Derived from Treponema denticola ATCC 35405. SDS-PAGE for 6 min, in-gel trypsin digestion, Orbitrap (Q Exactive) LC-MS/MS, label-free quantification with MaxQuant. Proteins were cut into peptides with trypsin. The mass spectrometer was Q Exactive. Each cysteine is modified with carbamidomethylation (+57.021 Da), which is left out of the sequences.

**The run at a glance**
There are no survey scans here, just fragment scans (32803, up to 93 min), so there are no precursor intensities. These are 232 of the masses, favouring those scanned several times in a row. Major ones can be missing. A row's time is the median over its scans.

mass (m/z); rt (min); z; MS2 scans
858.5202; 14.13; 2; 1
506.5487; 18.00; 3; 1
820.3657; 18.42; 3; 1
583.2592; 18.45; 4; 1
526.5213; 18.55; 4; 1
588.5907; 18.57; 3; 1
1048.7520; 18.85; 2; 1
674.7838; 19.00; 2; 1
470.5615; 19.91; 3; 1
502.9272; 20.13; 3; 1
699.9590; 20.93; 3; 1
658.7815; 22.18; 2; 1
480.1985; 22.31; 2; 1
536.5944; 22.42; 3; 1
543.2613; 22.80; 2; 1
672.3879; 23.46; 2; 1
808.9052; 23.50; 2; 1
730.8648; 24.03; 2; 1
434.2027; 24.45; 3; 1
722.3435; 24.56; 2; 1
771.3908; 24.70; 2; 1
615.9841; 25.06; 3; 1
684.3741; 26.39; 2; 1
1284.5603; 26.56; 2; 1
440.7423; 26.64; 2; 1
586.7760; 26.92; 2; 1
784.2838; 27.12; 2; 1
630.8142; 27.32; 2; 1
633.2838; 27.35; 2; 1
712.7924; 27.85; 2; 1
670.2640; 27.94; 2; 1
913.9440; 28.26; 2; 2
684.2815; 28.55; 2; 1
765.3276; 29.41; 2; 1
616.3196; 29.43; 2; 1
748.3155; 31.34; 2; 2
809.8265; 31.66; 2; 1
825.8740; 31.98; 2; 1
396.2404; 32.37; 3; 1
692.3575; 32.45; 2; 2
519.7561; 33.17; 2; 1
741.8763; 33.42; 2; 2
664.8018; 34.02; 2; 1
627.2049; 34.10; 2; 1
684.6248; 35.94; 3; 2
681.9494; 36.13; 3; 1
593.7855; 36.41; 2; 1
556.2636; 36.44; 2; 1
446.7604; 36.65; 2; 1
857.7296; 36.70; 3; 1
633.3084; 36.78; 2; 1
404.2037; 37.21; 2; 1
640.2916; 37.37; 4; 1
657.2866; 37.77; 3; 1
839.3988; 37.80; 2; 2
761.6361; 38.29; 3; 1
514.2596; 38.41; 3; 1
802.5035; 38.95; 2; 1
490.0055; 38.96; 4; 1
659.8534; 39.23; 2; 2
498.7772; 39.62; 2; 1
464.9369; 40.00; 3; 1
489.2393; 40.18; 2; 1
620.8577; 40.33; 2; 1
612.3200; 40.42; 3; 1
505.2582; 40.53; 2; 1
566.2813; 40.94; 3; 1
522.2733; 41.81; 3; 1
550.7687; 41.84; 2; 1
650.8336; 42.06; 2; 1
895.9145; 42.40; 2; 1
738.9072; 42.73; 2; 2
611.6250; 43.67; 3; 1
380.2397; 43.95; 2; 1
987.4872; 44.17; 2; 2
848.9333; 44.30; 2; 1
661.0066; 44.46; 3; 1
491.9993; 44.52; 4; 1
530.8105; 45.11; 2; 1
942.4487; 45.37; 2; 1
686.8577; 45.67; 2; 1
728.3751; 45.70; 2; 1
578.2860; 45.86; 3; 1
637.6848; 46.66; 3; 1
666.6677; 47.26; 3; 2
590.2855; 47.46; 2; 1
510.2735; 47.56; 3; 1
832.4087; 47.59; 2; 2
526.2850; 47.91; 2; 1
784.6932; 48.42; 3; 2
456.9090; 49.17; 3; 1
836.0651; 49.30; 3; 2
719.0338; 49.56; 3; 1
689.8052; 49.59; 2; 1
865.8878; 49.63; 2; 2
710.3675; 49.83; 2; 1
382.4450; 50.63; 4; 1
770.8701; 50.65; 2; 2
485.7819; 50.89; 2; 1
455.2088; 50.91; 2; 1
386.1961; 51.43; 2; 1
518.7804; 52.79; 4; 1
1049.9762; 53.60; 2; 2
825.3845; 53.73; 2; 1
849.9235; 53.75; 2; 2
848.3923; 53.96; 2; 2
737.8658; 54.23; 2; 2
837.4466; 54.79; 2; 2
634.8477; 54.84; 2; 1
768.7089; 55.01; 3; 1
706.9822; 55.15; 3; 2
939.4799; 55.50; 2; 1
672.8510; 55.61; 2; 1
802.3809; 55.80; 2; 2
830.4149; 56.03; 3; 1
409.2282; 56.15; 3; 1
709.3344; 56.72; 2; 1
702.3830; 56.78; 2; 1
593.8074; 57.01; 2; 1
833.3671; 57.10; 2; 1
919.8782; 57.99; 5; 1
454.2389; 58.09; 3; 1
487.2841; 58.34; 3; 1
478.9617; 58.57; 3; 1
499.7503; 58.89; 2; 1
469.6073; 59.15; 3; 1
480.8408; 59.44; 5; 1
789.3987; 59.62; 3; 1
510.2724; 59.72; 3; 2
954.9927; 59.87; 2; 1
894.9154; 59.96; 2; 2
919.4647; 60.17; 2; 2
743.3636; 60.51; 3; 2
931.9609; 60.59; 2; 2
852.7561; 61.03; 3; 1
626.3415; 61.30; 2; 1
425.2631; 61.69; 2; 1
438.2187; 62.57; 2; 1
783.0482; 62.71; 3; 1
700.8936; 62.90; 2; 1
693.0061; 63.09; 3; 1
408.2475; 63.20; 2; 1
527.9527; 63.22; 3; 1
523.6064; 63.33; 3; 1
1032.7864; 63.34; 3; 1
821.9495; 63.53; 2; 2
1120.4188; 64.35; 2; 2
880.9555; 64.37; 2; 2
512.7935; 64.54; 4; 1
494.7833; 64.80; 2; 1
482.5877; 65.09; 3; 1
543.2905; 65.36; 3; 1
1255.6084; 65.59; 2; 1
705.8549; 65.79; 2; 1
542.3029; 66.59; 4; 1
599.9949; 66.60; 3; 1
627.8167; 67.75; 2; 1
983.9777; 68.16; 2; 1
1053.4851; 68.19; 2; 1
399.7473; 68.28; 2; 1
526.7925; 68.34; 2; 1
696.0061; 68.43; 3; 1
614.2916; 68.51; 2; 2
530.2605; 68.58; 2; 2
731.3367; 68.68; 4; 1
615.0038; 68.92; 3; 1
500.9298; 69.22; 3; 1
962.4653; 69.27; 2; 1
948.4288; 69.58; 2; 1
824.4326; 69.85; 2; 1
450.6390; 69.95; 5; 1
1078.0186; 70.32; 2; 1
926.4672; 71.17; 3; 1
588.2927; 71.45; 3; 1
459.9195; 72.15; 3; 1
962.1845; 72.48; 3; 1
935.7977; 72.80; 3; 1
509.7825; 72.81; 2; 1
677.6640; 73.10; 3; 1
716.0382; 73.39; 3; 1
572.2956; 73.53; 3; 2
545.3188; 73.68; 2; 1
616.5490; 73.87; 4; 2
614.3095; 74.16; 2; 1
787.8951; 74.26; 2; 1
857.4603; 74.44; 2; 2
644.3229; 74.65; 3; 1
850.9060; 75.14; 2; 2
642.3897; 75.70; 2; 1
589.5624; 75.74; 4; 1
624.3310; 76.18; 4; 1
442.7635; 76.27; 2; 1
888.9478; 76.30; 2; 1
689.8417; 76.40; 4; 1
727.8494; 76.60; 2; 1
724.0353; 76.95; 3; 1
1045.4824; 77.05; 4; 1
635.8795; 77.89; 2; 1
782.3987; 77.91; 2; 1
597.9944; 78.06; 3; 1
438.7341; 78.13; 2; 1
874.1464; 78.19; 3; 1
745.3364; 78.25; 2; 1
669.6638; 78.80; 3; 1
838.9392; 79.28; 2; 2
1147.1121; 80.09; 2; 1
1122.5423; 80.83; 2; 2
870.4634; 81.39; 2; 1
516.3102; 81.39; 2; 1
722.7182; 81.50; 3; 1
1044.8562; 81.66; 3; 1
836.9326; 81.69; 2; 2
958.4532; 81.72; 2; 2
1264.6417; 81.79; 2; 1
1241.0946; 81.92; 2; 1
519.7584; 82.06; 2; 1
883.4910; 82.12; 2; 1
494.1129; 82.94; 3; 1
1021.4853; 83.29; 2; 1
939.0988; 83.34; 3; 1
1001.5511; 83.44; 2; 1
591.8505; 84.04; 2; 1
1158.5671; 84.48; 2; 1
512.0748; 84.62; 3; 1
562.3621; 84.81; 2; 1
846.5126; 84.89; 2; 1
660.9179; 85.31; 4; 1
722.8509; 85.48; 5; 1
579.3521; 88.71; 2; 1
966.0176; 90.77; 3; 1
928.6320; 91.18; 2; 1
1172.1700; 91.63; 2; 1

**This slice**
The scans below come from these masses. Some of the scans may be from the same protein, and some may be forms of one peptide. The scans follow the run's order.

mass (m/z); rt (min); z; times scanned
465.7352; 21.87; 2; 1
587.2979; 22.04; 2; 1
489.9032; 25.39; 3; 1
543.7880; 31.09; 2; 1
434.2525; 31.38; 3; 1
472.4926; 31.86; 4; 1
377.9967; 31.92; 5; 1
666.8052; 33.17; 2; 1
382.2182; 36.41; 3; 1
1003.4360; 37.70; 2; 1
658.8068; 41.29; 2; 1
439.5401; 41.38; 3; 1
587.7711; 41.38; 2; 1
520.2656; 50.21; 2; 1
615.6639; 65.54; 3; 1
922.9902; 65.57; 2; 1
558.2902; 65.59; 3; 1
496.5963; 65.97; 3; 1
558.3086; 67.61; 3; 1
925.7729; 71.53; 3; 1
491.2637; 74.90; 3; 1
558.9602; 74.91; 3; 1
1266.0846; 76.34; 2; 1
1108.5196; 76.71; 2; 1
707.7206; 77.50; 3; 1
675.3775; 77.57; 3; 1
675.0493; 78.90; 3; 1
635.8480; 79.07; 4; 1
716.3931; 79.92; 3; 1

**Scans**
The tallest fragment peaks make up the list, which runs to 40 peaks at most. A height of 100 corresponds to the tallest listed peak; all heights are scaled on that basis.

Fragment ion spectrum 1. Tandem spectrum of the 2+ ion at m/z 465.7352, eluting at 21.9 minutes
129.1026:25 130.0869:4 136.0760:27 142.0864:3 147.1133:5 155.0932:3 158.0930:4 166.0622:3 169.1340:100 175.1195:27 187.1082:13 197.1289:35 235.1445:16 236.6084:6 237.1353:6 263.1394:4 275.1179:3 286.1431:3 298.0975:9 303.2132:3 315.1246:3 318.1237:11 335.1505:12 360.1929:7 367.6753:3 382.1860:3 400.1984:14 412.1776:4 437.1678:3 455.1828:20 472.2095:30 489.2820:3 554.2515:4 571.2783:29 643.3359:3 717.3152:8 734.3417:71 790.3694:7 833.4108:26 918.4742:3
Possible sequences: {"PVYVHCR": "almost certain, 99%"}
Peak annotations: [(136.08, "imm(Y)"), (158.09, "y1-NH3"), (169.13, "a2"), (175.12, "y1"), (197.13, "b2"), (235.14, "int. VY-CO"), (237.14, "int. VH"), (263.14, "int. VY"), (286.14, "y4++"), (298.10, "int. HC"), (318.12, "y2-NH3"), (335.15, "y2"), (360.19, "b3"), (367.68, "y5++"), (400.20, "int. YVH"), (455.18, "y3-NH3"), (472.21, "y3"), (554.25, "y4-NH3"), (571.28, "y4"), (717.32, "y5-NH3"), (734.34, "y5"), (833.41, "y6")]

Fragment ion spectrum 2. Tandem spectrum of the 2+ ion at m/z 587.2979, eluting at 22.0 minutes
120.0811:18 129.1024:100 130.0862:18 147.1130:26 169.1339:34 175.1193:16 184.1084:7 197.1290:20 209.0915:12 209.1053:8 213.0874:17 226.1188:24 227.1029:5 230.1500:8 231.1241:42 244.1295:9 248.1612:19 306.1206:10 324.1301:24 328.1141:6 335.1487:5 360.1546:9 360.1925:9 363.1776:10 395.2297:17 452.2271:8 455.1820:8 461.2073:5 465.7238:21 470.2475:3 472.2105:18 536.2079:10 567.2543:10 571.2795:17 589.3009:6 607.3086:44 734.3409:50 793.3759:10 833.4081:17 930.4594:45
Relative to scan 1, the neutral mass is about 243.13 Da heavier. The peaks in common include that scan's y1, y2, y3, y4, y5 and y6.
Possible sequences: {"DKPVYVHCR": "almost certain, 99%"}
Peak annotations: [(175.12, "y1"), (226.12, "b2-H2O"), (227.10, "b2-NH3"), (244.13, "b2"), (335.15, "y2"), (360.19, "int. PVY"), (455.18, "y3-NH3"), (472.21, "y3"), (571.28, "y4"), (734.34, "y5"), (833.41, "y6"), (930.46, "y7")]
Another precursor seems to contribute: DKHADPDFTK, 2+, precursor 587.28. Ions: y1 147.11, y2 248.16, y3 395.23, b4 452.23, b5 567.25, y5 607.31, y7 793.38

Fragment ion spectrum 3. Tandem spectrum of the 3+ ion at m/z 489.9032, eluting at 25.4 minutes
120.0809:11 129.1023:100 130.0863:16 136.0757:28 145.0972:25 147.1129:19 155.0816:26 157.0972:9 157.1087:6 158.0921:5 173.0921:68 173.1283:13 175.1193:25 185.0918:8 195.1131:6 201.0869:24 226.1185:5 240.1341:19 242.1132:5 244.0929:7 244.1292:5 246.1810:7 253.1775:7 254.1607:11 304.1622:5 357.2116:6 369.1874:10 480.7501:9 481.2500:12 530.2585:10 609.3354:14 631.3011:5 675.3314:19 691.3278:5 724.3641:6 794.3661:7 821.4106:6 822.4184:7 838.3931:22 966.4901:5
Possible sequences: {"AETAEKYGEDQVK": "almost certain, 99%"}
Peak annotations: [(129.10, "y1-H2O"), (130.09, "y1-NH3"), (136.08, "imm(Y)"), (147.11, "y1"), (173.09, "a2"), (201.09, "b2"), (246.18, "y2"), (357.21, "y3-NH3"), (675.33, "y6"), (838.39, "y7"), (966.49, "y8")]
Another precursor seems to contribute: RPDGTYIR, 2+, precursor 489.26. Ions: y1 175.12, b2 254.16, b3 369.19, y5 609.34, y6 724.36, y7 821.41

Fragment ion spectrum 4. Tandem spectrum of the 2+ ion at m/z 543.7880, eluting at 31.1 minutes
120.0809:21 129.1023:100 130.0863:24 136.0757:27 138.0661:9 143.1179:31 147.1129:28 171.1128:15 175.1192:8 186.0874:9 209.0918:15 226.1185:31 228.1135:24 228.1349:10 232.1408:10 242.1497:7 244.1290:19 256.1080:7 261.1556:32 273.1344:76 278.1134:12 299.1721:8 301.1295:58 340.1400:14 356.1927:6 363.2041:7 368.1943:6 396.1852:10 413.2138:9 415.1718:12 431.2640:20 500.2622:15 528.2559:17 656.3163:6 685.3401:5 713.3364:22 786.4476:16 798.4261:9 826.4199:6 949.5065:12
Possible sequences: {"HYGGLQGLNK": "almost certain, 99%"}
Peak annotations: [(129.10, "y1-H2O"), (130.09, "y1-NH3"), (136.08, "imm(Y)"), (143.12, "int. GL-CO"), (147.11, "y1"), (171.11, "int. GL"), (186.09, "int. QG"), (228.13, "int. LN"), (242.15, "int. LQ"), (244.13, "y2-NH3"), (261.16, "y2"), (273.13, "a2"), (278.11, "int. YGG"), (299.17, "int. GLQ"), (301.13, "b2"), (340.14, "b3-H2O"), (356.19, "int. GGLQ"), (413.21, "int. QGLN"), (415.17, "b4"), (431.26, "y4"), (500.26, "a5"), (528.26, "b5"), (656.32, "b6"), (685.34, "a7"), (713.34, "b7"), (786.45, "y8"), (798.43, "a8"), (826.42, "b8"), (949.51, "y9")]

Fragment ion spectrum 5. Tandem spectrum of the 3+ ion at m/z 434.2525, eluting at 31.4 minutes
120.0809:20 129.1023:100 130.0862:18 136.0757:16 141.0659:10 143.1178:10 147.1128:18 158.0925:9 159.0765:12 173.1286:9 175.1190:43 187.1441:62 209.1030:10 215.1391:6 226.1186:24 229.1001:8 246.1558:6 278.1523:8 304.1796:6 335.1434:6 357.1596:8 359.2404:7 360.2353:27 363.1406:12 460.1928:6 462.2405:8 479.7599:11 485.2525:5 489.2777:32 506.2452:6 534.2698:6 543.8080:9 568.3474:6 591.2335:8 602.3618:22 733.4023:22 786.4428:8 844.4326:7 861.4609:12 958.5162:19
Possible sequences: {"TIKPQMLEGKR": "almost certain, 99%"}
Peak annotations: [(158.09, "y1-NH3"), (175.12, "y1"), (187.14, "a2"), (215.14, "b2"), (226.12, "int. PQ"), (357.16, "int. PQM"), (360.24, "y3"), (479.76, "y8++"), (485.25, "int. KPQM"), (489.28, "y4"), (543.81, "y9++"), (568.35, "b5"), (602.36, "y5"), (733.40, "y6"), (844.43, "y7-NH3"), (861.46, "y7"), (958.52, "y8")]

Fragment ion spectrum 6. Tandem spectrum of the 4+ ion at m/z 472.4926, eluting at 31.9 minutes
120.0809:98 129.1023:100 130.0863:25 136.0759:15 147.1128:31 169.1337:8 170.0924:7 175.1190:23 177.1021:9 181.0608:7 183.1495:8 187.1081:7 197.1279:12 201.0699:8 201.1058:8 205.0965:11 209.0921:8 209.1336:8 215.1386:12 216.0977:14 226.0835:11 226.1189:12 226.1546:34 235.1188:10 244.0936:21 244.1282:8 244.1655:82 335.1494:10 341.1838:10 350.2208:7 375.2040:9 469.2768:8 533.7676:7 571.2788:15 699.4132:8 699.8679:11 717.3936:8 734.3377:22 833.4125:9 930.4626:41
Possible sequences: {"MNEIPKDKPVYVHCR at M+1": "almost certain, 98%"}
Peak annotations: [(136.08, "imm(Y)"), (175.12, "y1"), (335.15, "y2"), (571.28, "y4"), (699.87, "y11++"), (734.34, "y5"), (833.41, "y6"), (930.46, "y7")]

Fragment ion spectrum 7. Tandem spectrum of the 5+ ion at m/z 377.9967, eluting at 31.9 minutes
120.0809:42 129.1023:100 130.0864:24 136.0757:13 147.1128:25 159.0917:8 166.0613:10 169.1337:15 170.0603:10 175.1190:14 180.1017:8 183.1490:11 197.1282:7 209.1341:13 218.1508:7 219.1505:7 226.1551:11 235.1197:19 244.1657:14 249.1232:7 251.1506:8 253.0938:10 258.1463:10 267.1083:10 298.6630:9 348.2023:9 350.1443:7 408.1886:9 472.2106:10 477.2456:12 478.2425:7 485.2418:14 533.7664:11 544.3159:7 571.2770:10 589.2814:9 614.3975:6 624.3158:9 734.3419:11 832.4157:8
Possible sequences: {"MNEIPKDKPVYVHCR": "about even, 40%"}
Peak annotations: [(136.08, "imm(Y)"), (175.12, "y1"), (472.21, "y3"), (571.28, "y4"), (734.34, "y5")]

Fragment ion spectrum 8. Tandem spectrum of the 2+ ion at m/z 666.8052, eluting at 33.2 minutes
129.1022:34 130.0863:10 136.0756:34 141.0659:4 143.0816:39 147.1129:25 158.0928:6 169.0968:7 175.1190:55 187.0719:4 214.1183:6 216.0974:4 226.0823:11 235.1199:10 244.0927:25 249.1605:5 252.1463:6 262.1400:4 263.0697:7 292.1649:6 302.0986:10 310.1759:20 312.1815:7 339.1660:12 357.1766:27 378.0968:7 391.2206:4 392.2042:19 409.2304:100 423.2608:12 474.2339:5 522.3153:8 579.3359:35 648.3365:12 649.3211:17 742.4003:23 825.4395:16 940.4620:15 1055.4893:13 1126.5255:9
Possible sequences: {"AAADDM[Oxidation]YGIPHR": "almost certain, 99%"}
Peak annotations: [(136.08, "imm(Y)"), (143.08, "b2"), (158.09, "y1-NH3"), (175.12, "y1"), (187.07, "int. AD"), (214.12, "b3"), (235.12, "int. PH"), (263.07, "int. DM[Oxidation]"), (302.10, "int. ADD"), (312.18, "y2"), (378.10, "int. DDM[Oxidation]"), (391.22, "y3-H2O"), (392.20, "y3-NH3"), (409.23, "y3"), (522.32, "y4"), (579.34, "y5"), (742.40, "y6"), (825.44, "y7-CH4SO"), (940.46, "y8-CH4SO"), (1055.49, "y9-CH4SO"), (1126.53, "y10-CH4SO")]

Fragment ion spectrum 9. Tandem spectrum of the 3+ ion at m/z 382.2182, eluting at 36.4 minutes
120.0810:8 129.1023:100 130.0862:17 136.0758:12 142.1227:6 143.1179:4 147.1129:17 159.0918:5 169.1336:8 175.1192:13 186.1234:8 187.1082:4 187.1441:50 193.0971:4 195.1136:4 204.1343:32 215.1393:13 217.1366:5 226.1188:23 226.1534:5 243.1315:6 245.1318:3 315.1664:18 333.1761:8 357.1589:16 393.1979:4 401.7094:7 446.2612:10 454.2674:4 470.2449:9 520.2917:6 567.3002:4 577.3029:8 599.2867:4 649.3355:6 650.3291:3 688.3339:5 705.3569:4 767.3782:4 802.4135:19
Against scan 5, the neutral mass is about 156.10 Da lighter. The peaks in common include that scan's b2. Shifted by that mass: scan 5's y3 to 204.13 (y2 here), y4 to 333.18 (y3 here), y5 to 446.26 (y4 here), y6 to 577.30 (y5 here), y7 to 705.36 (y6 here).
Possible sequences: {"TIKPQMLEGK": "almost certain, 99%"}
Peak annotations: [(129.10, "y1-H2O"), (130.09, "y1-NH3"), (147.11, "y1"), (186.12, "y2-H2O"), (187.11, "y2-NH3"), (187.14, "a2"), (204.13, "y2"), (215.14, "b2"), (217.14, "int. ML-CO"), (226.12, "int. PQ"), (226.15, "int. KP"), (245.13, "int. ML"), (315.17, "y3-H2O"), (333.18, "y3"), (357.16, "int. PQM"), (393.20, "y7-NH3++"), (401.71, "y7++"), (446.26, "y4"), (470.24, "int. PQML"), (577.30, "y5"), (599.29, "int. PQMLE"), (688.33, "y6-NH3"), (705.36, "y6"), (802.41, "y7")]

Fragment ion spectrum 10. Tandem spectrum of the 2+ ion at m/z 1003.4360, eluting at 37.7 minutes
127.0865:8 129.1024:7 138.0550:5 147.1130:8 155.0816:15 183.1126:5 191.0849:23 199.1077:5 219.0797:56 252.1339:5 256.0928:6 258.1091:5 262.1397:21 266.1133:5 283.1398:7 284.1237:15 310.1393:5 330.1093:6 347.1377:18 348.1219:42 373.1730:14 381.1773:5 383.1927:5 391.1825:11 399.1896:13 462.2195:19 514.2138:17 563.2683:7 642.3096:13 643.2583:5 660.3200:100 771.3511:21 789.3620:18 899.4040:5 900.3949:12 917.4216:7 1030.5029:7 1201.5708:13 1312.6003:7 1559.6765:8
Possible sequences: no reliable match

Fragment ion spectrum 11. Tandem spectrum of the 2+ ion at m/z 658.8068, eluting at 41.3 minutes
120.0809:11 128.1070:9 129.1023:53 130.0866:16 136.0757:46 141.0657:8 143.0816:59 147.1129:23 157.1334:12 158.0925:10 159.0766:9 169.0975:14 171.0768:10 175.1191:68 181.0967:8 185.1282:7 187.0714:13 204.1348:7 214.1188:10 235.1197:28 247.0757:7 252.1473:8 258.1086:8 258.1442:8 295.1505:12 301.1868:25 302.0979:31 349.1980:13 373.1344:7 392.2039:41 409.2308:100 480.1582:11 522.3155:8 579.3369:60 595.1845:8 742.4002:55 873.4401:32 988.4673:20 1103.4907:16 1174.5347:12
Compared with scan 8, this peptide measures about 16.00 Da lighter. Recurring here: scan 8's b2, b3, y1, y3, y4, y5 and y6.
Possible sequences: {"AAADDMYGIPHR": "almost certain, 99%"}
Peak annotations: [(136.08, "imm(Y)"), (143.08, "b2"), (158.09, "y1-NH3"), (159.08, "int. AD-CO"), (175.12, "y1"), (187.07, "int. AD"), (214.12, "b3"), (235.12, "int. PH"), (247.08, "int. DM"), (258.11, "int. AAD"), (295.15, "y2-NH3"), (302.10, "int. ADD"), (373.13, "int. AADD"), (392.20, "y3-NH3"), (409.23, "y3"), (522.32, "y4"), (579.34, "y5"), (742.40, "y6"), (873.44, "y7"), (988.47, "y8"), (1103.49, "y9"), (1174.53, "y10")]

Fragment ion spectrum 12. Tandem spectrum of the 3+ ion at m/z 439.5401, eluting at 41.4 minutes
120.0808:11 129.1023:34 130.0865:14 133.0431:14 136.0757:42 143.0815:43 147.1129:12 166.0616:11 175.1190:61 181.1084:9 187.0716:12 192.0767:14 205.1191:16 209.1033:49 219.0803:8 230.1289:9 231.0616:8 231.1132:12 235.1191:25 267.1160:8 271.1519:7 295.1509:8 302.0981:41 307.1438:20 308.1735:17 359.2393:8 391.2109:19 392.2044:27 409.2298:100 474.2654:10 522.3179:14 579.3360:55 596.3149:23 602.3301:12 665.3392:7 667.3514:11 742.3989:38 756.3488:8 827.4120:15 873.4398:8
The same neutral mass as scan 11, at another charge and at about the same time. Shared peaks include that scan's b2, y1, y3, y4, y5, y6 and y7.
Possible sequences: {"AAADDMYGIPHR": "almost certain, 99%"}
Peak annotations: [(136.08, "imm(Y)"), (143.08, "b2"), (175.12, "y1"), (187.07, "int. AD"), (205.12, "y3++"), (231.06, "int. DD"), (235.12, "int. PH"), (295.15, "y2-NH3"), (302.10, "int. ADD"), (392.20, "y3-NH3"), (409.23, "y3"), (522.32, "y4"), (579.34, "y5"), (742.40, "y6"), (873.44, "y7")]

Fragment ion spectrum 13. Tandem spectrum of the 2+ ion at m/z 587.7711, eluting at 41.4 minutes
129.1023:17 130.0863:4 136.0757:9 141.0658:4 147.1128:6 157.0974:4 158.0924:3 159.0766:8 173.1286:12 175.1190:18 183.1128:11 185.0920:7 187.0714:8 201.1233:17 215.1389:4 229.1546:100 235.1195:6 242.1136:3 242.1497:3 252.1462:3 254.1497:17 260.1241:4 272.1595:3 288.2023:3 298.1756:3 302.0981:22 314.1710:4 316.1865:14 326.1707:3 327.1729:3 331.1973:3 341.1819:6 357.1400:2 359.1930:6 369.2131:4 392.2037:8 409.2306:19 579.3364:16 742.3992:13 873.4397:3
Relative to scan 12, this peptide measures about 142.07 Da lighter. The peaks in common include that scan's y1, y3, y5, y6 and y7.
Possible sequences: {"ADDMYGIPHR": "almost certain, 99%"}
Peak annotations: [(136.08, "imm(Y)"), (158.09, "y1-NH3"), (159.08, "a2"), (175.12, "y1"), (187.07, "b2"), (302.10, "b3"), (392.20, "y3-NH3"), (409.23, "y3"), (579.34, "y5"), (742.40, "y6"), (873.44, "y7")]

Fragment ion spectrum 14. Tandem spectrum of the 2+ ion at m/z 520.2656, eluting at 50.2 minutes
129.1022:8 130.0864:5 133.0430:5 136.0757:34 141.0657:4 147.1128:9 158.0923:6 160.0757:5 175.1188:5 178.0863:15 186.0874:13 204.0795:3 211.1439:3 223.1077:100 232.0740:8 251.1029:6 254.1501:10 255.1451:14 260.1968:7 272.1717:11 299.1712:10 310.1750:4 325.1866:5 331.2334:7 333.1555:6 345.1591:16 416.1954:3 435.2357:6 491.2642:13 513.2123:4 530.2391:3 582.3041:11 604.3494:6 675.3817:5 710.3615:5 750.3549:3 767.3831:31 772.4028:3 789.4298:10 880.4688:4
Possible sequences: {"SYNALCALK": "almost certain, 99%"}
Peak annotations: [(129.10, "y1-H2O"), (130.09, "y1-NH3"), (133.04, "imm(C(cam))"), (136.08, "imm(Y)"), (147.11, "y1"), (158.09, "int. NA-CO"), (186.09, "int. NA"), (204.08, "int. CA-CO"), (223.11, "a2"), (232.07, "int. CA"), (251.10, "b2"), (260.20, "y2"), (299.17, "int. NAL"), (331.23, "y3"), (345.16, "int. ALC"), (416.20, "int. ALCA"), (491.26, "y4"), (604.35, "y5"), (675.38, "y6"), (772.40, "y7-NH3"), (789.43, "y7")]

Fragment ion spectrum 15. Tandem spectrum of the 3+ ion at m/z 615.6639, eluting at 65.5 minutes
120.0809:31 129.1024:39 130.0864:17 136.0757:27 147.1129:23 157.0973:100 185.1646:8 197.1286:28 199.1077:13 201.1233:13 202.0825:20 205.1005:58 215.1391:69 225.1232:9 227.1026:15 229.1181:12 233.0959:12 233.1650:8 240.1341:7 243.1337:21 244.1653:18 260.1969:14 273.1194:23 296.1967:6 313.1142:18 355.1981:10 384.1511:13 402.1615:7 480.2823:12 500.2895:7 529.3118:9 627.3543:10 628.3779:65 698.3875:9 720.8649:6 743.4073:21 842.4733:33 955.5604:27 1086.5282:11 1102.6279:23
Possible sequences: {"ELVESNAFIVDVREPK": "almost certain, 99%"}
Peak annotations: [(120.08, "imm(F)"), (129.10, "y1-H2O"), (130.09, "y1-NH3"), (147.11, "y1"), (199.11, "int. EP-CO"), (201.12, "int. VE-CO"), (202.08, "int. SN"), (215.14, "a2"), (225.12, "b2-H2O"), (227.10, "int. EP"), (229.12, "int. VE"), (243.13, "b2"), (244.17, "y2"), (273.12, "int. SNA"), (355.20, "y3-H2O"), (402.16, "int. ESNA"), (529.31, "y4"), (628.38, "y5"), (743.41, "y6"), (842.47, "y7"), (955.56, "y8"), (1102.63, "y9")]

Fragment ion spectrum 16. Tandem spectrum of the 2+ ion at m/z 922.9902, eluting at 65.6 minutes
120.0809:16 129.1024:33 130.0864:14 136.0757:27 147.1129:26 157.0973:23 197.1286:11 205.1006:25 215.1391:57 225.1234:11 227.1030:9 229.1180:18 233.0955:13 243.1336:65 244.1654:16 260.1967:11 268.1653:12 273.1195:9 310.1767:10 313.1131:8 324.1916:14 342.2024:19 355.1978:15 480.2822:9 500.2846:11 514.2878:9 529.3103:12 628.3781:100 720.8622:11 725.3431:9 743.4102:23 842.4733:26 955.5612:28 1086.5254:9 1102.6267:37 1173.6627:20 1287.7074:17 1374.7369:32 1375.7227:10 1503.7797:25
Same neutral mass as scan 15, in a different charge state and at about the same time. The peaks in common include scan 15's y1, y2, y4, y5, y6, y7, y8 and y9.
Possible sequences: {"ELVESNAFIVDVREPK": "almost certain, 99%"}
Peak annotations: [(120.08, "imm(F)"), (129.10, "y1-H2O"), (130.09, "y1-NH3"), (147.11, "y1"), (215.14, "a2"), (225.12, "b2-H2O"), (227.10, "int. EP"), (229.12, "int. VE"), (243.13, "b2"), (244.17, "y2"), (273.12, "int. SNA"), (324.19, "b3-H2O"), (342.20, "b3"), (355.20, "y3-H2O"), (529.31, "y4"), (628.38, "y5"), (725.34, "b7-H2O"), (743.41, "y6"), (842.47, "y7"), (955.56, "y8"), (1102.63, "y9"), (1173.66, "y10"), (1287.71, "y11"), (1374.74, "y12"), (1503.78, "y13")]

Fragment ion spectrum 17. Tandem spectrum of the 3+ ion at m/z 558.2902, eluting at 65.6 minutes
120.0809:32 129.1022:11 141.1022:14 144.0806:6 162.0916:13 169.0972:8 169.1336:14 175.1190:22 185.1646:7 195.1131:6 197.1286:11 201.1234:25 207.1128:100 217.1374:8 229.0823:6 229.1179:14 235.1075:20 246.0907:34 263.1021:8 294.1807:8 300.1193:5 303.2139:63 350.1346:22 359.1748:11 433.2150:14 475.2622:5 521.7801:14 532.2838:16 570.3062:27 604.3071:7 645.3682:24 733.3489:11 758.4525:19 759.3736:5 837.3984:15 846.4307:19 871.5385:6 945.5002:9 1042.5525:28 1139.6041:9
Possible sequences: {"SFDIAPPVLEEGDKR": "almost certain, 99%"}
Peak annotations: [(120.08, "imm(F)"), (141.10, "int. AP-CO"), (169.10, "int. AP"), (169.13, "int. PV-CO"), (175.12, "y1"), (195.11, "int. PP"), (197.13, "int. PV"), (201.12, "int. DI-CO"), (207.11, "a2"), (229.12, "int. DI"), (235.11, "b2"), (263.10, "int. FD"), (294.18, "int. PPV"), (303.21, "y2"), (350.13, "b3"), (475.26, "y4"), (521.78, "y9++"), (570.31, "y10++"), (604.31, "y5"), (733.35, "y6"), (846.43, "y7"), (945.50, "y8"), (1042.55, "y9"), (1139.60, "y10")]
Another precursor seems to contribute: MNILLVGSGGR, 2+, precursor 558.81. Ions: b2 246.09, b3 359.17, y5 433.22, y6 532.28, y7 645.37, y8 758.45, y9 871.54

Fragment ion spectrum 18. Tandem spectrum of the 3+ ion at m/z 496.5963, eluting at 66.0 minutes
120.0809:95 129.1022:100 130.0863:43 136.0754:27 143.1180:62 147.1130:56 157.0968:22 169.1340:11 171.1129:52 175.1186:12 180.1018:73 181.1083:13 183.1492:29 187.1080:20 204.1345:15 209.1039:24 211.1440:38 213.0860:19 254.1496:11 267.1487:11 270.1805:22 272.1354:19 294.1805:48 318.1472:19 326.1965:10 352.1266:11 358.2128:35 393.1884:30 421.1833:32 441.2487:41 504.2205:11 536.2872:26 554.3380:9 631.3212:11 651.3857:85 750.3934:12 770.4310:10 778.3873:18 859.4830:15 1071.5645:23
Possible sequences: {"VGLM[Oxidation]PDAHPLFFK": "almost certain, 99%"}
Peak annotations: [(120.08, "imm(F)"), (129.10, "a2"), (130.09, "y1-NH3"), (143.12, "int. GL-CO"), (147.11, "y1"), (157.10, "b2"), (171.11, "int. GL"), (181.11, "int. AH-CO"), (183.15, "int. PL-CO"), (209.10, "int. AH"), (211.14, "int. PL"), (213.09, "int. PD"), (270.18, "b3"), (294.18, "y2"), (318.15, "int. GLM[Oxidation]"), (326.20, "y5++"), (358.21, "int. PLF"), (421.18, "int. PDAH"), (441.25, "y3"), (536.29, "y9++"), (554.34, "y4"), (631.32, "int. PDAHPL"), (651.39, "y5"), (859.48, "y7"), (1071.56, "y9")]

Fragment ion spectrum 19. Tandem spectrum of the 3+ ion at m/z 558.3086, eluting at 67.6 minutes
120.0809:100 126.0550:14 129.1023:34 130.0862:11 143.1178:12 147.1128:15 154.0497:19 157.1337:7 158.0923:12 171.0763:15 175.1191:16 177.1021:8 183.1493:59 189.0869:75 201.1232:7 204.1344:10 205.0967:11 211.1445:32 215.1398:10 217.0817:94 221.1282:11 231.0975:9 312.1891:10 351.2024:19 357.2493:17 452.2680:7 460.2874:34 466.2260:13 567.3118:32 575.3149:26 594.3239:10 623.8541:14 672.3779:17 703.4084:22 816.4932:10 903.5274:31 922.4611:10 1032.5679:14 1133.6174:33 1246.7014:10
Possible sequences: {"SELPLTESLKDTIAR": "almost certain, 99%"}
Peak annotations: [(158.09, "y1-NH3"), (175.12, "y1"), (183.15, "int. LP-CO"), (189.09, "a2"), (201.12, "int. SL"), (211.14, "int. LP"), (215.14, "int. LT"), (217.08, "b2"), (231.10, "int. TE"), (312.19, "int. PLT"), (452.27, "y8++"), (460.29, "y4"), (567.31, "y10++"), (575.31, "y5"), (623.85, "y11++"), (672.38, "y12++"), (703.41, "y6"), (816.49, "y7"), (903.53, "y8"), (1032.57, "y9"), (1133.62, "y10"), (1246.70, "y11")]

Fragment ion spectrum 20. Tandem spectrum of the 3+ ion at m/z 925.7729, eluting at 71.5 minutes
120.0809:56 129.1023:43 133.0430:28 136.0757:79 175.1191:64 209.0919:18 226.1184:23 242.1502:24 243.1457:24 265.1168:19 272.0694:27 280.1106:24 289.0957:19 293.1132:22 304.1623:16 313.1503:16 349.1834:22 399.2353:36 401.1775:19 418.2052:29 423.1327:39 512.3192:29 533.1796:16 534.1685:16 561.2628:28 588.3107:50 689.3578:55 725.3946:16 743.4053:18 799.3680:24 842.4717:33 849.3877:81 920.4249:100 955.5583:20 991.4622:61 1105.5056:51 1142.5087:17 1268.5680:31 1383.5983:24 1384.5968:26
Possible sequences: {"NKGVIGSSVIQCFDYNAACTGLNER at M+2": "almost certain, 98%"}
Peak annotations: [(120.08, "imm(F)"), (133.04, "imm(C(cam))"), (136.08, "imm(Y)"), (175.12, "y1"), (226.12, "b2-NH3"), (242.15, "int. IQ"), (243.15, "b2"), (289.10, "int. QC"), (304.16, "y2"), (399.24, "b4"), (401.18, "y3-NH3"), (418.21, "y3"), (423.13, "int. CFD"), (512.32, "b5"), (588.31, "y5"), (689.36, "y6"), (725.39, "b8-H2O"), (743.41, "b8"), (842.47, "b9"), (849.39, "y7"), (920.42, "y8"), (955.56, "b10"), (991.46, "y9"), (1105.51, "y10"), (1268.57, "y11"), (1383.60, "y12"), (1384.60, "y12 iso1")]

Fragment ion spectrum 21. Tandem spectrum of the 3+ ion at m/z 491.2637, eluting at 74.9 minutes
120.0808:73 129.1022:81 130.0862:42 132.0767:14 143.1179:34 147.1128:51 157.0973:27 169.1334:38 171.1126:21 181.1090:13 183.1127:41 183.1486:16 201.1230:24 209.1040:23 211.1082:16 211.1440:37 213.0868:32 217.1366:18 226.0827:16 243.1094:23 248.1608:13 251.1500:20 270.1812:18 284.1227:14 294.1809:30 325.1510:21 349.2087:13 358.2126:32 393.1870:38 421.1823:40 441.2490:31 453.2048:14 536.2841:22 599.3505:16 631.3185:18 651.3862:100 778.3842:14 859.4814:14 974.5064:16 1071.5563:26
Relative to scan 18, this peptide measures about 16.00 Da lighter. The peaks in common include scan 18's b3, y1, y2, y3, y5, y7, y9 and y9++.
Possible sequences: {"VGLMPDAHPLFFK": "almost certain, 99%"}
Peak annotations: [(120.08, "imm(F)"), (129.10, "a2"), (130.09, "y1-NH3"), (143.12, "int. GL-CO"), (147.11, "y1"), (157.10, "b2"), (171.11, "int. GL"), (181.11, "int. AH-CO"), (183.15, "int. PL-CO"), (209.10, "int. AH"), (211.14, "int. PL"), (213.09, "int. PD"), (270.18, "b3"), (284.12, "int. PDA"), (294.18, "y2"), (358.21, "int. PLF"), (421.18, "int. PDAH"), (441.25, "y3"), (536.28, "y9++"), (631.32, "int. PDAHPL"), (651.39, "y5"), (859.48, "y7"), (974.51, "y8"), (1071.56, "y9")]

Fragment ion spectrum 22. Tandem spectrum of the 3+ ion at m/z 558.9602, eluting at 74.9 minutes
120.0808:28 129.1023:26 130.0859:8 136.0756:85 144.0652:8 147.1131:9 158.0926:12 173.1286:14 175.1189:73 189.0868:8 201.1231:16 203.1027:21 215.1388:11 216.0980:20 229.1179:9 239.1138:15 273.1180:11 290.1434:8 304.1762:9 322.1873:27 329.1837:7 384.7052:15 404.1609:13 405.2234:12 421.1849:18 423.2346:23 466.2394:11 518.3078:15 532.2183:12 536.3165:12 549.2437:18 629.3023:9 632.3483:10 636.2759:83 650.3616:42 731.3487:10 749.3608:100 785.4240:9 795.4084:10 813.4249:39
Possible sequences: {"AIHTLNYILSQMDR": "almost certain, 99%"}
Peak annotations: [(136.08, "imm(Y)"), (158.09, "y1-NH3"), (173.13, "int. LS-CO"), (175.12, "y1"), (201.12, "int. LS"), (215.14, "int. TL"), (216.10, "int. SQ"), (239.11, "int. HT"), (273.12, "y2-NH3"), (290.14, "y2"), (304.18, "b3-H2O"), (322.19, "b3"), (329.18, "int. TLN"), (404.16, "y3-NH3"), (405.22, "b4-H2O"), (421.18, "y3"), (423.23, "b4"), (466.24, "int. HTLN"), (518.31, "b5-H2O"), (532.22, "y4-NH3"), (536.32, "b5"), (549.24, "y4"), (632.35, "b6-H2O"), (636.28, "y5"), (650.36, "b6"), (731.35, "y6-H2O"), (749.36, "y6"), (785.42, "a7"), (795.41, "b7-H2O"), (813.42, "b7")]

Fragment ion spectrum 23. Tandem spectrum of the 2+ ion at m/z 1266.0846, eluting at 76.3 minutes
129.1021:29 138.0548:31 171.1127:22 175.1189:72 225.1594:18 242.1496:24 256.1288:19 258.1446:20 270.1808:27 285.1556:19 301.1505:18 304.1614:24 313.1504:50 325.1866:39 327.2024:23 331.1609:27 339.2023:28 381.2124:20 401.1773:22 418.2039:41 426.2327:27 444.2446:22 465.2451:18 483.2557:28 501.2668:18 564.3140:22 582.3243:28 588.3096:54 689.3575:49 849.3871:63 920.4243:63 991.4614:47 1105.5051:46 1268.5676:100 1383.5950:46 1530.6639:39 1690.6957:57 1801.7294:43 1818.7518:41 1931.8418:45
Possible sequences: {"GVIGSSVIQCFDYNAACTGLNER": "almost certain, 99%"}
Peak annotations: [(129.10, "a2"), (171.11, "int. IG"), (175.12, "y1"), (242.15, "int. IQ"), (258.14, "int. IGS"), (270.18, "b3"), (285.16, "int. GLN"), (304.16, "y2"), (327.20, "b4"), (331.16, "int. GSSV"), (401.18, "y3-NH3"), (418.20, "y3"), (483.26, "b6-H2O"), (501.27, "b6"), (582.32, "b7-H2O"), (588.31, "y5"), (689.36, "y6"), (849.39, "y7"), (920.42, "y8"), (991.46, "y9"), (1105.51, "y10"), (1268.57, "y11"), (1383.60, "y12"), (1530.66, "y13"), (1690.70, "y14"), (1801.73, "y15-NH3"), (1818.75, "y15"), (1931.84, "y16")]

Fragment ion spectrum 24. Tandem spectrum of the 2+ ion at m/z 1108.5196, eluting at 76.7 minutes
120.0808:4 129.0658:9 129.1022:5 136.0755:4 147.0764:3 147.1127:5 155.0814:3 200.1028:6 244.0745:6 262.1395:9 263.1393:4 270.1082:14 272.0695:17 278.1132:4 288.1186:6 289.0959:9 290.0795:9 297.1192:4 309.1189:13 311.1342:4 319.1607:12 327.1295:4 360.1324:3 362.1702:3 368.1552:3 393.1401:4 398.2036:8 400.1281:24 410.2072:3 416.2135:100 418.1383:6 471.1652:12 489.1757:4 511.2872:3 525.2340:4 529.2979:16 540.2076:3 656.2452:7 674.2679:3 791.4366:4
Possible sequences: {"ECQAQGINYDFVYVIPGDK": "almost certain, 99%"}
Peak annotations: [(120.08, "imm(F)"), (129.10, "y1-H2O"), (136.08, "imm(Y)"), (147.11, "y1"), (155.08, "int. PG"), (200.10, "int. QA"), (262.14, "y2"), (263.14, "int. VY"), (270.11, "int. PGD"), (272.07, "b2-H2O"), (278.11, "int. NY"), (289.10, "int. CQ"), (290.08, "b2"), (319.16, "y3"), (360.13, "int. CQA"), (362.17, "int. DFV"), (393.14, "int. NYD"), (398.20, "y4-H2O"), (400.13, "b3-H2O"), (410.21, "int. FVY"), (416.21, "y4"), (418.14, "b3"), (471.17, "b4-H2O"), (489.18, "b4"), (511.29, "y5-H2O"), (525.23, "int. YDFV"), (529.30, "y5"), (540.21, "int. NYDF"), (656.25, "b6-H2O"), (791.44, "y7")]

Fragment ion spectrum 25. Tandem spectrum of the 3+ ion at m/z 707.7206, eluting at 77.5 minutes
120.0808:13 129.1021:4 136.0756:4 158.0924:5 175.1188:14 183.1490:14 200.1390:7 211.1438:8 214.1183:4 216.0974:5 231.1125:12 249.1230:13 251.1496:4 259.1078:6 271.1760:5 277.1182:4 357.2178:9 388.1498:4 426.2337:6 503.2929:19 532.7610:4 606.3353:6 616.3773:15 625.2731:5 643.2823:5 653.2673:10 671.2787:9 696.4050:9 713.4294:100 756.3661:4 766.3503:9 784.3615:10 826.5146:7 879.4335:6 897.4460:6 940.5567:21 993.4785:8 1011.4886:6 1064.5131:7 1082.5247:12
Possible sequences: {"EFEAGHLLNAVNIPLSQLR": "almost certain, 99%"}
Peak annotations: [(120.08, "imm(F)"), (158.09, "y1-NH3"), (175.12, "y1"), (183.15, "int. IP-CO"), (211.14, "int. IP"), (214.12, "int. VN"), (216.10, "int. SQ"), (249.12, "a2"), (251.15, "int. HL"), (259.11, "b2-H2O"), (271.18, "y2-NH3"), (277.12, "b2"), (357.22, "y6++"), (388.15, "b3-H2O"), (426.23, "int. PLSQ"), (503.29, "y4"), (532.76, "b10-H2O++"), (616.38, "y5"), (643.28, "a6"), (653.27, "b6-H2O"), (671.28, "b6"), (696.41, "y6-NH3"), (713.43, "y6"), (756.37, "a7"), (766.35, "b7-H2O"), (784.36, "b7"), (826.51, "y7"), (879.43, "b8-H2O"), (897.45, "b8"), (940.56, "y8"), (993.48, "b9-H2O"), (1011.49, "b9"), (1064.51, "b10-H2O"), (1082.52, "b10")]

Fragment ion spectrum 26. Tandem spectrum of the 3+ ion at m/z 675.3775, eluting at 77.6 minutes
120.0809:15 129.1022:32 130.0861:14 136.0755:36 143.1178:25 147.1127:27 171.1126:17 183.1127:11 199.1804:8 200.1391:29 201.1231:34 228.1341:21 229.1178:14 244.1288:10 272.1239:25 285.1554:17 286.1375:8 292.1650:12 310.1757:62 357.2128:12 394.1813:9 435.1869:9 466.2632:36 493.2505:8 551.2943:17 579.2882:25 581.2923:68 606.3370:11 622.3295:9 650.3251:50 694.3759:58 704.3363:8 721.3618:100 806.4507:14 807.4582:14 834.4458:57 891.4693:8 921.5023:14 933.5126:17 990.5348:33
Possible sequences: {"DIVNHAALVGLNILN[Deamidated]GVYK": "almost certain, 99%"}
Peak annotations: [(129.10, "y1-H2O"), (130.09, "y1-NH3"), (136.08, "imm(Y)"), (143.12, "int. GL-CO"), (147.11, "y1"), (171.11, "int. GL"), (200.14, "int. LN-CO"), (201.12, "a2"), (228.13, "int. LN"), (229.12, "b2"), (272.12, "int. N[Deamidated]GV"), (285.16, "int. GLN"), (286.14, "int. LN[Deamidated]G"), (292.17, "y2-H2O"), (310.18, "y2"), (394.18, "int. NHAA"), (435.19, "int. N[Deamidated]GVY"), (466.26, "y4"), (551.29, "a5"), (579.29, "b5"), (581.29, "y5"), (622.33, "a6"), (650.33, "b6"), (694.38, "y6"), (704.34, "b7-NH3"), (721.36, "b7"), (806.45, "a8"), (807.46, "y7"), (834.45, "b8"), (921.50, "y8"), (933.51, "b9"), (990.53, "b10")]

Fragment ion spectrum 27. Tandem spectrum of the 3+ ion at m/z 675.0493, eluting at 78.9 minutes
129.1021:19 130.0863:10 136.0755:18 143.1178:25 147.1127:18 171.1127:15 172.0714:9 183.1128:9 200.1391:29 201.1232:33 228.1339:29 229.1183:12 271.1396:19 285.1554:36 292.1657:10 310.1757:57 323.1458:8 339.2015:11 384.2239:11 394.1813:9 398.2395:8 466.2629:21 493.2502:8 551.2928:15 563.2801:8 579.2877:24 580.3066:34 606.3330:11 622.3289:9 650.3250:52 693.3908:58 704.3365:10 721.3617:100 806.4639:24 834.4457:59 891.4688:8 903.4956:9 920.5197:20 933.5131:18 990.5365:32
Relative to scan 26, this peptide measures about 0.98 Da lighter. Shared peaks include scan 26's b6, b7, b8, b9, b10, y1, y2 and y4. Moved by the same mass: scan 26's y5 to 580.31, y6 to 693.39, y8 to 920.52.
Possible sequences: {"DIVNHAALVGLNILNGVYK": "almost certain, 99%"}
Peak annotations: [(129.10, "y1-H2O"), (130.09, "y1-NH3"), (136.08, "imm(Y)"), (143.12, "int. GL-CO"), (147.11, "y1"), (171.11, "int. GL"), (172.07, "int. NG"), (200.14, "int. LN-CO"), (201.12, "a2"), (228.13, "int. LN"), (229.12, "b2"), (271.14, "int. NGV"), (285.16, "int. GLN"), (292.17, "y2-H2O"), (310.18, "y2"), (323.15, "int. NHA"), (384.22, "int. VGLN"), (394.18, "int. NHAA"), (398.24, "int. GLNI"), (466.26, "y4"), (551.29, "a5"), (563.28, "y5-NH3"), (579.29, "b5"), (580.31, "y5"), (622.33, "a6"), (650.33, "b6"), (693.39, "y6"), (704.34, "b7-NH3"), (721.36, "b7"), (834.45, "b8"), (903.50, "y8-NH3"), (920.52, "y8"), (933.51, "b9"), (990.54, "b10")]

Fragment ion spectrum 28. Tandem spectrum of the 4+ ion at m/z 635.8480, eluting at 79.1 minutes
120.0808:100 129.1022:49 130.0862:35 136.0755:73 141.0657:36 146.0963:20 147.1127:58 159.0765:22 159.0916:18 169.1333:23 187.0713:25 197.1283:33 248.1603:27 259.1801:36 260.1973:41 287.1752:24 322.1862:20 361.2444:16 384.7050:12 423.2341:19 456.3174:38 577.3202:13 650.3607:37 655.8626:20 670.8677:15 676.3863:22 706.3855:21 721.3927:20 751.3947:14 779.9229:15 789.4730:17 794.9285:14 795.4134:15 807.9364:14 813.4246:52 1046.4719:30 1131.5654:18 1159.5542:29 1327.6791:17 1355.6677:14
Relative to scan 22, this peptide measures about 865.50 Da heavier. The peaks in common include that scan's b3, b4, b6 and b7.
Possible sequences: {"AIHTLNYILSQMDREWLPVIK": "highly likely, 90%"}
Peak annotations: [(129.10, "y1-H2O"), (130.09, "y1-NH3"), (136.08, "imm(Y)"), (147.11, "y1"), (159.09, "imm(W)"), (260.20, "y2"), (322.19, "b3"), (423.23, "b4"), (456.32, "y4"), (650.36, "b6"), (751.39, "y12++"), (795.41, "b7-H2O"), (807.94, "y13++"), (813.42, "b7")]

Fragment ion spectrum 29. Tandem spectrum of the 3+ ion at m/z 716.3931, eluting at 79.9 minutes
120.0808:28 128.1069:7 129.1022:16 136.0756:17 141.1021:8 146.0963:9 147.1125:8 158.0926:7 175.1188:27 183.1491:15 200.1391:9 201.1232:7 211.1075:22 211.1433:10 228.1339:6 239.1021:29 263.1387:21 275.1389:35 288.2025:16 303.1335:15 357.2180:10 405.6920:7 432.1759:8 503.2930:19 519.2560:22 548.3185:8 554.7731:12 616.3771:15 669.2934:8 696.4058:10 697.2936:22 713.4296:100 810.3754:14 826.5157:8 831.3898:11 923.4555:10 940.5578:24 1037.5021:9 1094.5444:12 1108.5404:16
Relative to scan 25, the neutral mass is about 26.02 Da heavier. The peaks in common include scan 25's y1, y4, y5, y6, y6++, y7 and y8. Moved by the same mass: scan 25's b2 to 303.13, b6 to 697.29, b7 to 810.38, b8 to 923.46, b9 to 1037.50.
Possible sequences: {"[Delta:H(2)C(2)]-EFEAGHLLNAVNIPLSQLR": "highly likely, 85%"}
Peak annotations: [(120.08, "imm(F)"), (158.09, "y1-NH3"), (175.12, "y1"), (183.15, "int. IP-CO"), (200.14, "int. LN-CO"), (201.12, "int. LS"), (211.14, "int. IP"), (228.13, "int. LN"), (275.14, "a2"), (288.20, "y2"), (303.13, "b2"), (357.22, "y6++"), (405.69, "b7++"), (432.18, "b3"), (503.29, "y4"), (519.26, "b9++"), (554.77, "b10++"), (616.38, "y5"), (669.29, "a6"), (696.41, "y6-NH3"), (697.29, "b6"), (713.43, "y6"), (810.38, "b7"), (826.52, "y7"), (923.46, "b8"), (940.56, "y8"), (1037.50, "b9"), (1108.54, "b10")]

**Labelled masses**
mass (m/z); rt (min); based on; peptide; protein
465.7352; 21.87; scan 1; PVYVHCR; Coenzyme A disulfide reductase, putative (Q73RD6)
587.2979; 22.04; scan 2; DKPVYVHCR; Coenzyme A disulfide reductase, putative (Q73RD6)
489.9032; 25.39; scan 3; AETAEKYGEDQVK; gpmA
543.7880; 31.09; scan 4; HYGGLQGLNK; gpmA
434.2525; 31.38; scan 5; TIKPQMLEGKR; gpmA
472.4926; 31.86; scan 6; MNEIPKDKPVYVHCR at M+1; Coenzyme A disulfide reductase, putative (Q73RD6)
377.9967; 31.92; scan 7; MNEIPKDKPVYVHCR (only a guess); Coenzyme A disulfide reductase, putative (Q73RD6), if the peptide is right
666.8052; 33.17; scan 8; AAADDM[Oxidation]YGIPHR; Coenzyme A disulfide reductase, putative (Q73RD6)
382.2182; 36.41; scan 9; TIKPQMLEGK; gpmA
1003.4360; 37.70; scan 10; unknown; -
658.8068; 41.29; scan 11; AAADDMYGIPHR; Coenzyme A disulfide reductase, putative (Q73RD6)
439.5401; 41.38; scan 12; AAADDMYGIPHR; Coenzyme A disulfide reductase, putative (Q73RD6)
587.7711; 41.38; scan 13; ADDMYGIPHR; Coenzyme A disulfide reductase, putative (Q73RD6)
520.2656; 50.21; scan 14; SYNALCALK; Coenzyme A disulfide reductase, putative (Q73RD6)
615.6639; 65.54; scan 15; ELVESNAFIVDVREPK; Coenzyme A disulfide reductase, putative (Q73RD6)
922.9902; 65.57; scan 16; ELVESNAFIVDVREPK; Coenzyme A disulfide reductase, putative (Q73RD6)
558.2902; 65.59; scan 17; SFDIAPPVLEEGDKR; gpmA
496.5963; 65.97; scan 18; VGLM[Oxidation]PDAHPLFFK; Coenzyme A disulfide reductase, putative (Q73RD6)
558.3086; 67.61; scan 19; SELPLTESLKDTIAR; gpmA
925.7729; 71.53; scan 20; NKGVIGSSVIQCFDYNAACTGLNER at M+2; Coenzyme A disulfide reductase, putative (Q73RD6)
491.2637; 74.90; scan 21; VGLMPDAHPLFFK; Coenzyme A disulfide reductase, putative (Q73RD6)
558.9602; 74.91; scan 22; AIHTLNYILSQMDR; gpmA
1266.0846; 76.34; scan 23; GVIGSSVIQCFDYNAACTGLNER; Coenzyme A disulfide reductase, putative (Q73RD6)
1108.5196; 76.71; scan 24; ECQAQGINYDFVYVIPGDK; Coenzyme A disulfide reductase, putative (Q73RD6)
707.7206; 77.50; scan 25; EFEAGHLLNAVNIPLSQLR; Coenzyme A disulfide reductase, putative (Q73RD6)
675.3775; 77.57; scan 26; DIVNHAALVGLNILN[Deamidated]GVYK; Coenzyme A disulfide reductase, putative (Q73RD6)
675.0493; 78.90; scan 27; DIVNHAALVGLNILNGVYK; Coenzyme A disulfide reductase, putative (Q73RD6)
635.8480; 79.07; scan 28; AIHTLNYILSQMDREWLPVIK; gpmA
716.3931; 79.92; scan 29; [Delta:H(2)C(2)]-EFEAGHLLNAVNIPLSQLR; Coenzyme A disulfide reductase, putative (Q73RD6)

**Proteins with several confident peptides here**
- Scans 1, 2, 6, 8, 11, 12, 13, 14, 15, 16, 18, 20, 21, 23, 24, 25, 26, 27 and 29: 13 peptides of Coenzyme A disulfide reductase, putative (TDE_0153, Q73RD6). These scans cover residues 309-377, 434-452, 461-495, 498-512 and 517-525 of its 565 residues. Scan 7 may belong here too.
- Scans 3, 4, 5, 9, 17, 19, 22 and 28: 8 peptides of 2,3-bisphosphoglycerate-dependent phosphoglycerate mutase (gpmA, Q73M14). These scans cover residues 60-80, 88-110, 115-129, 143-157 and 165-175 of its 247 residues.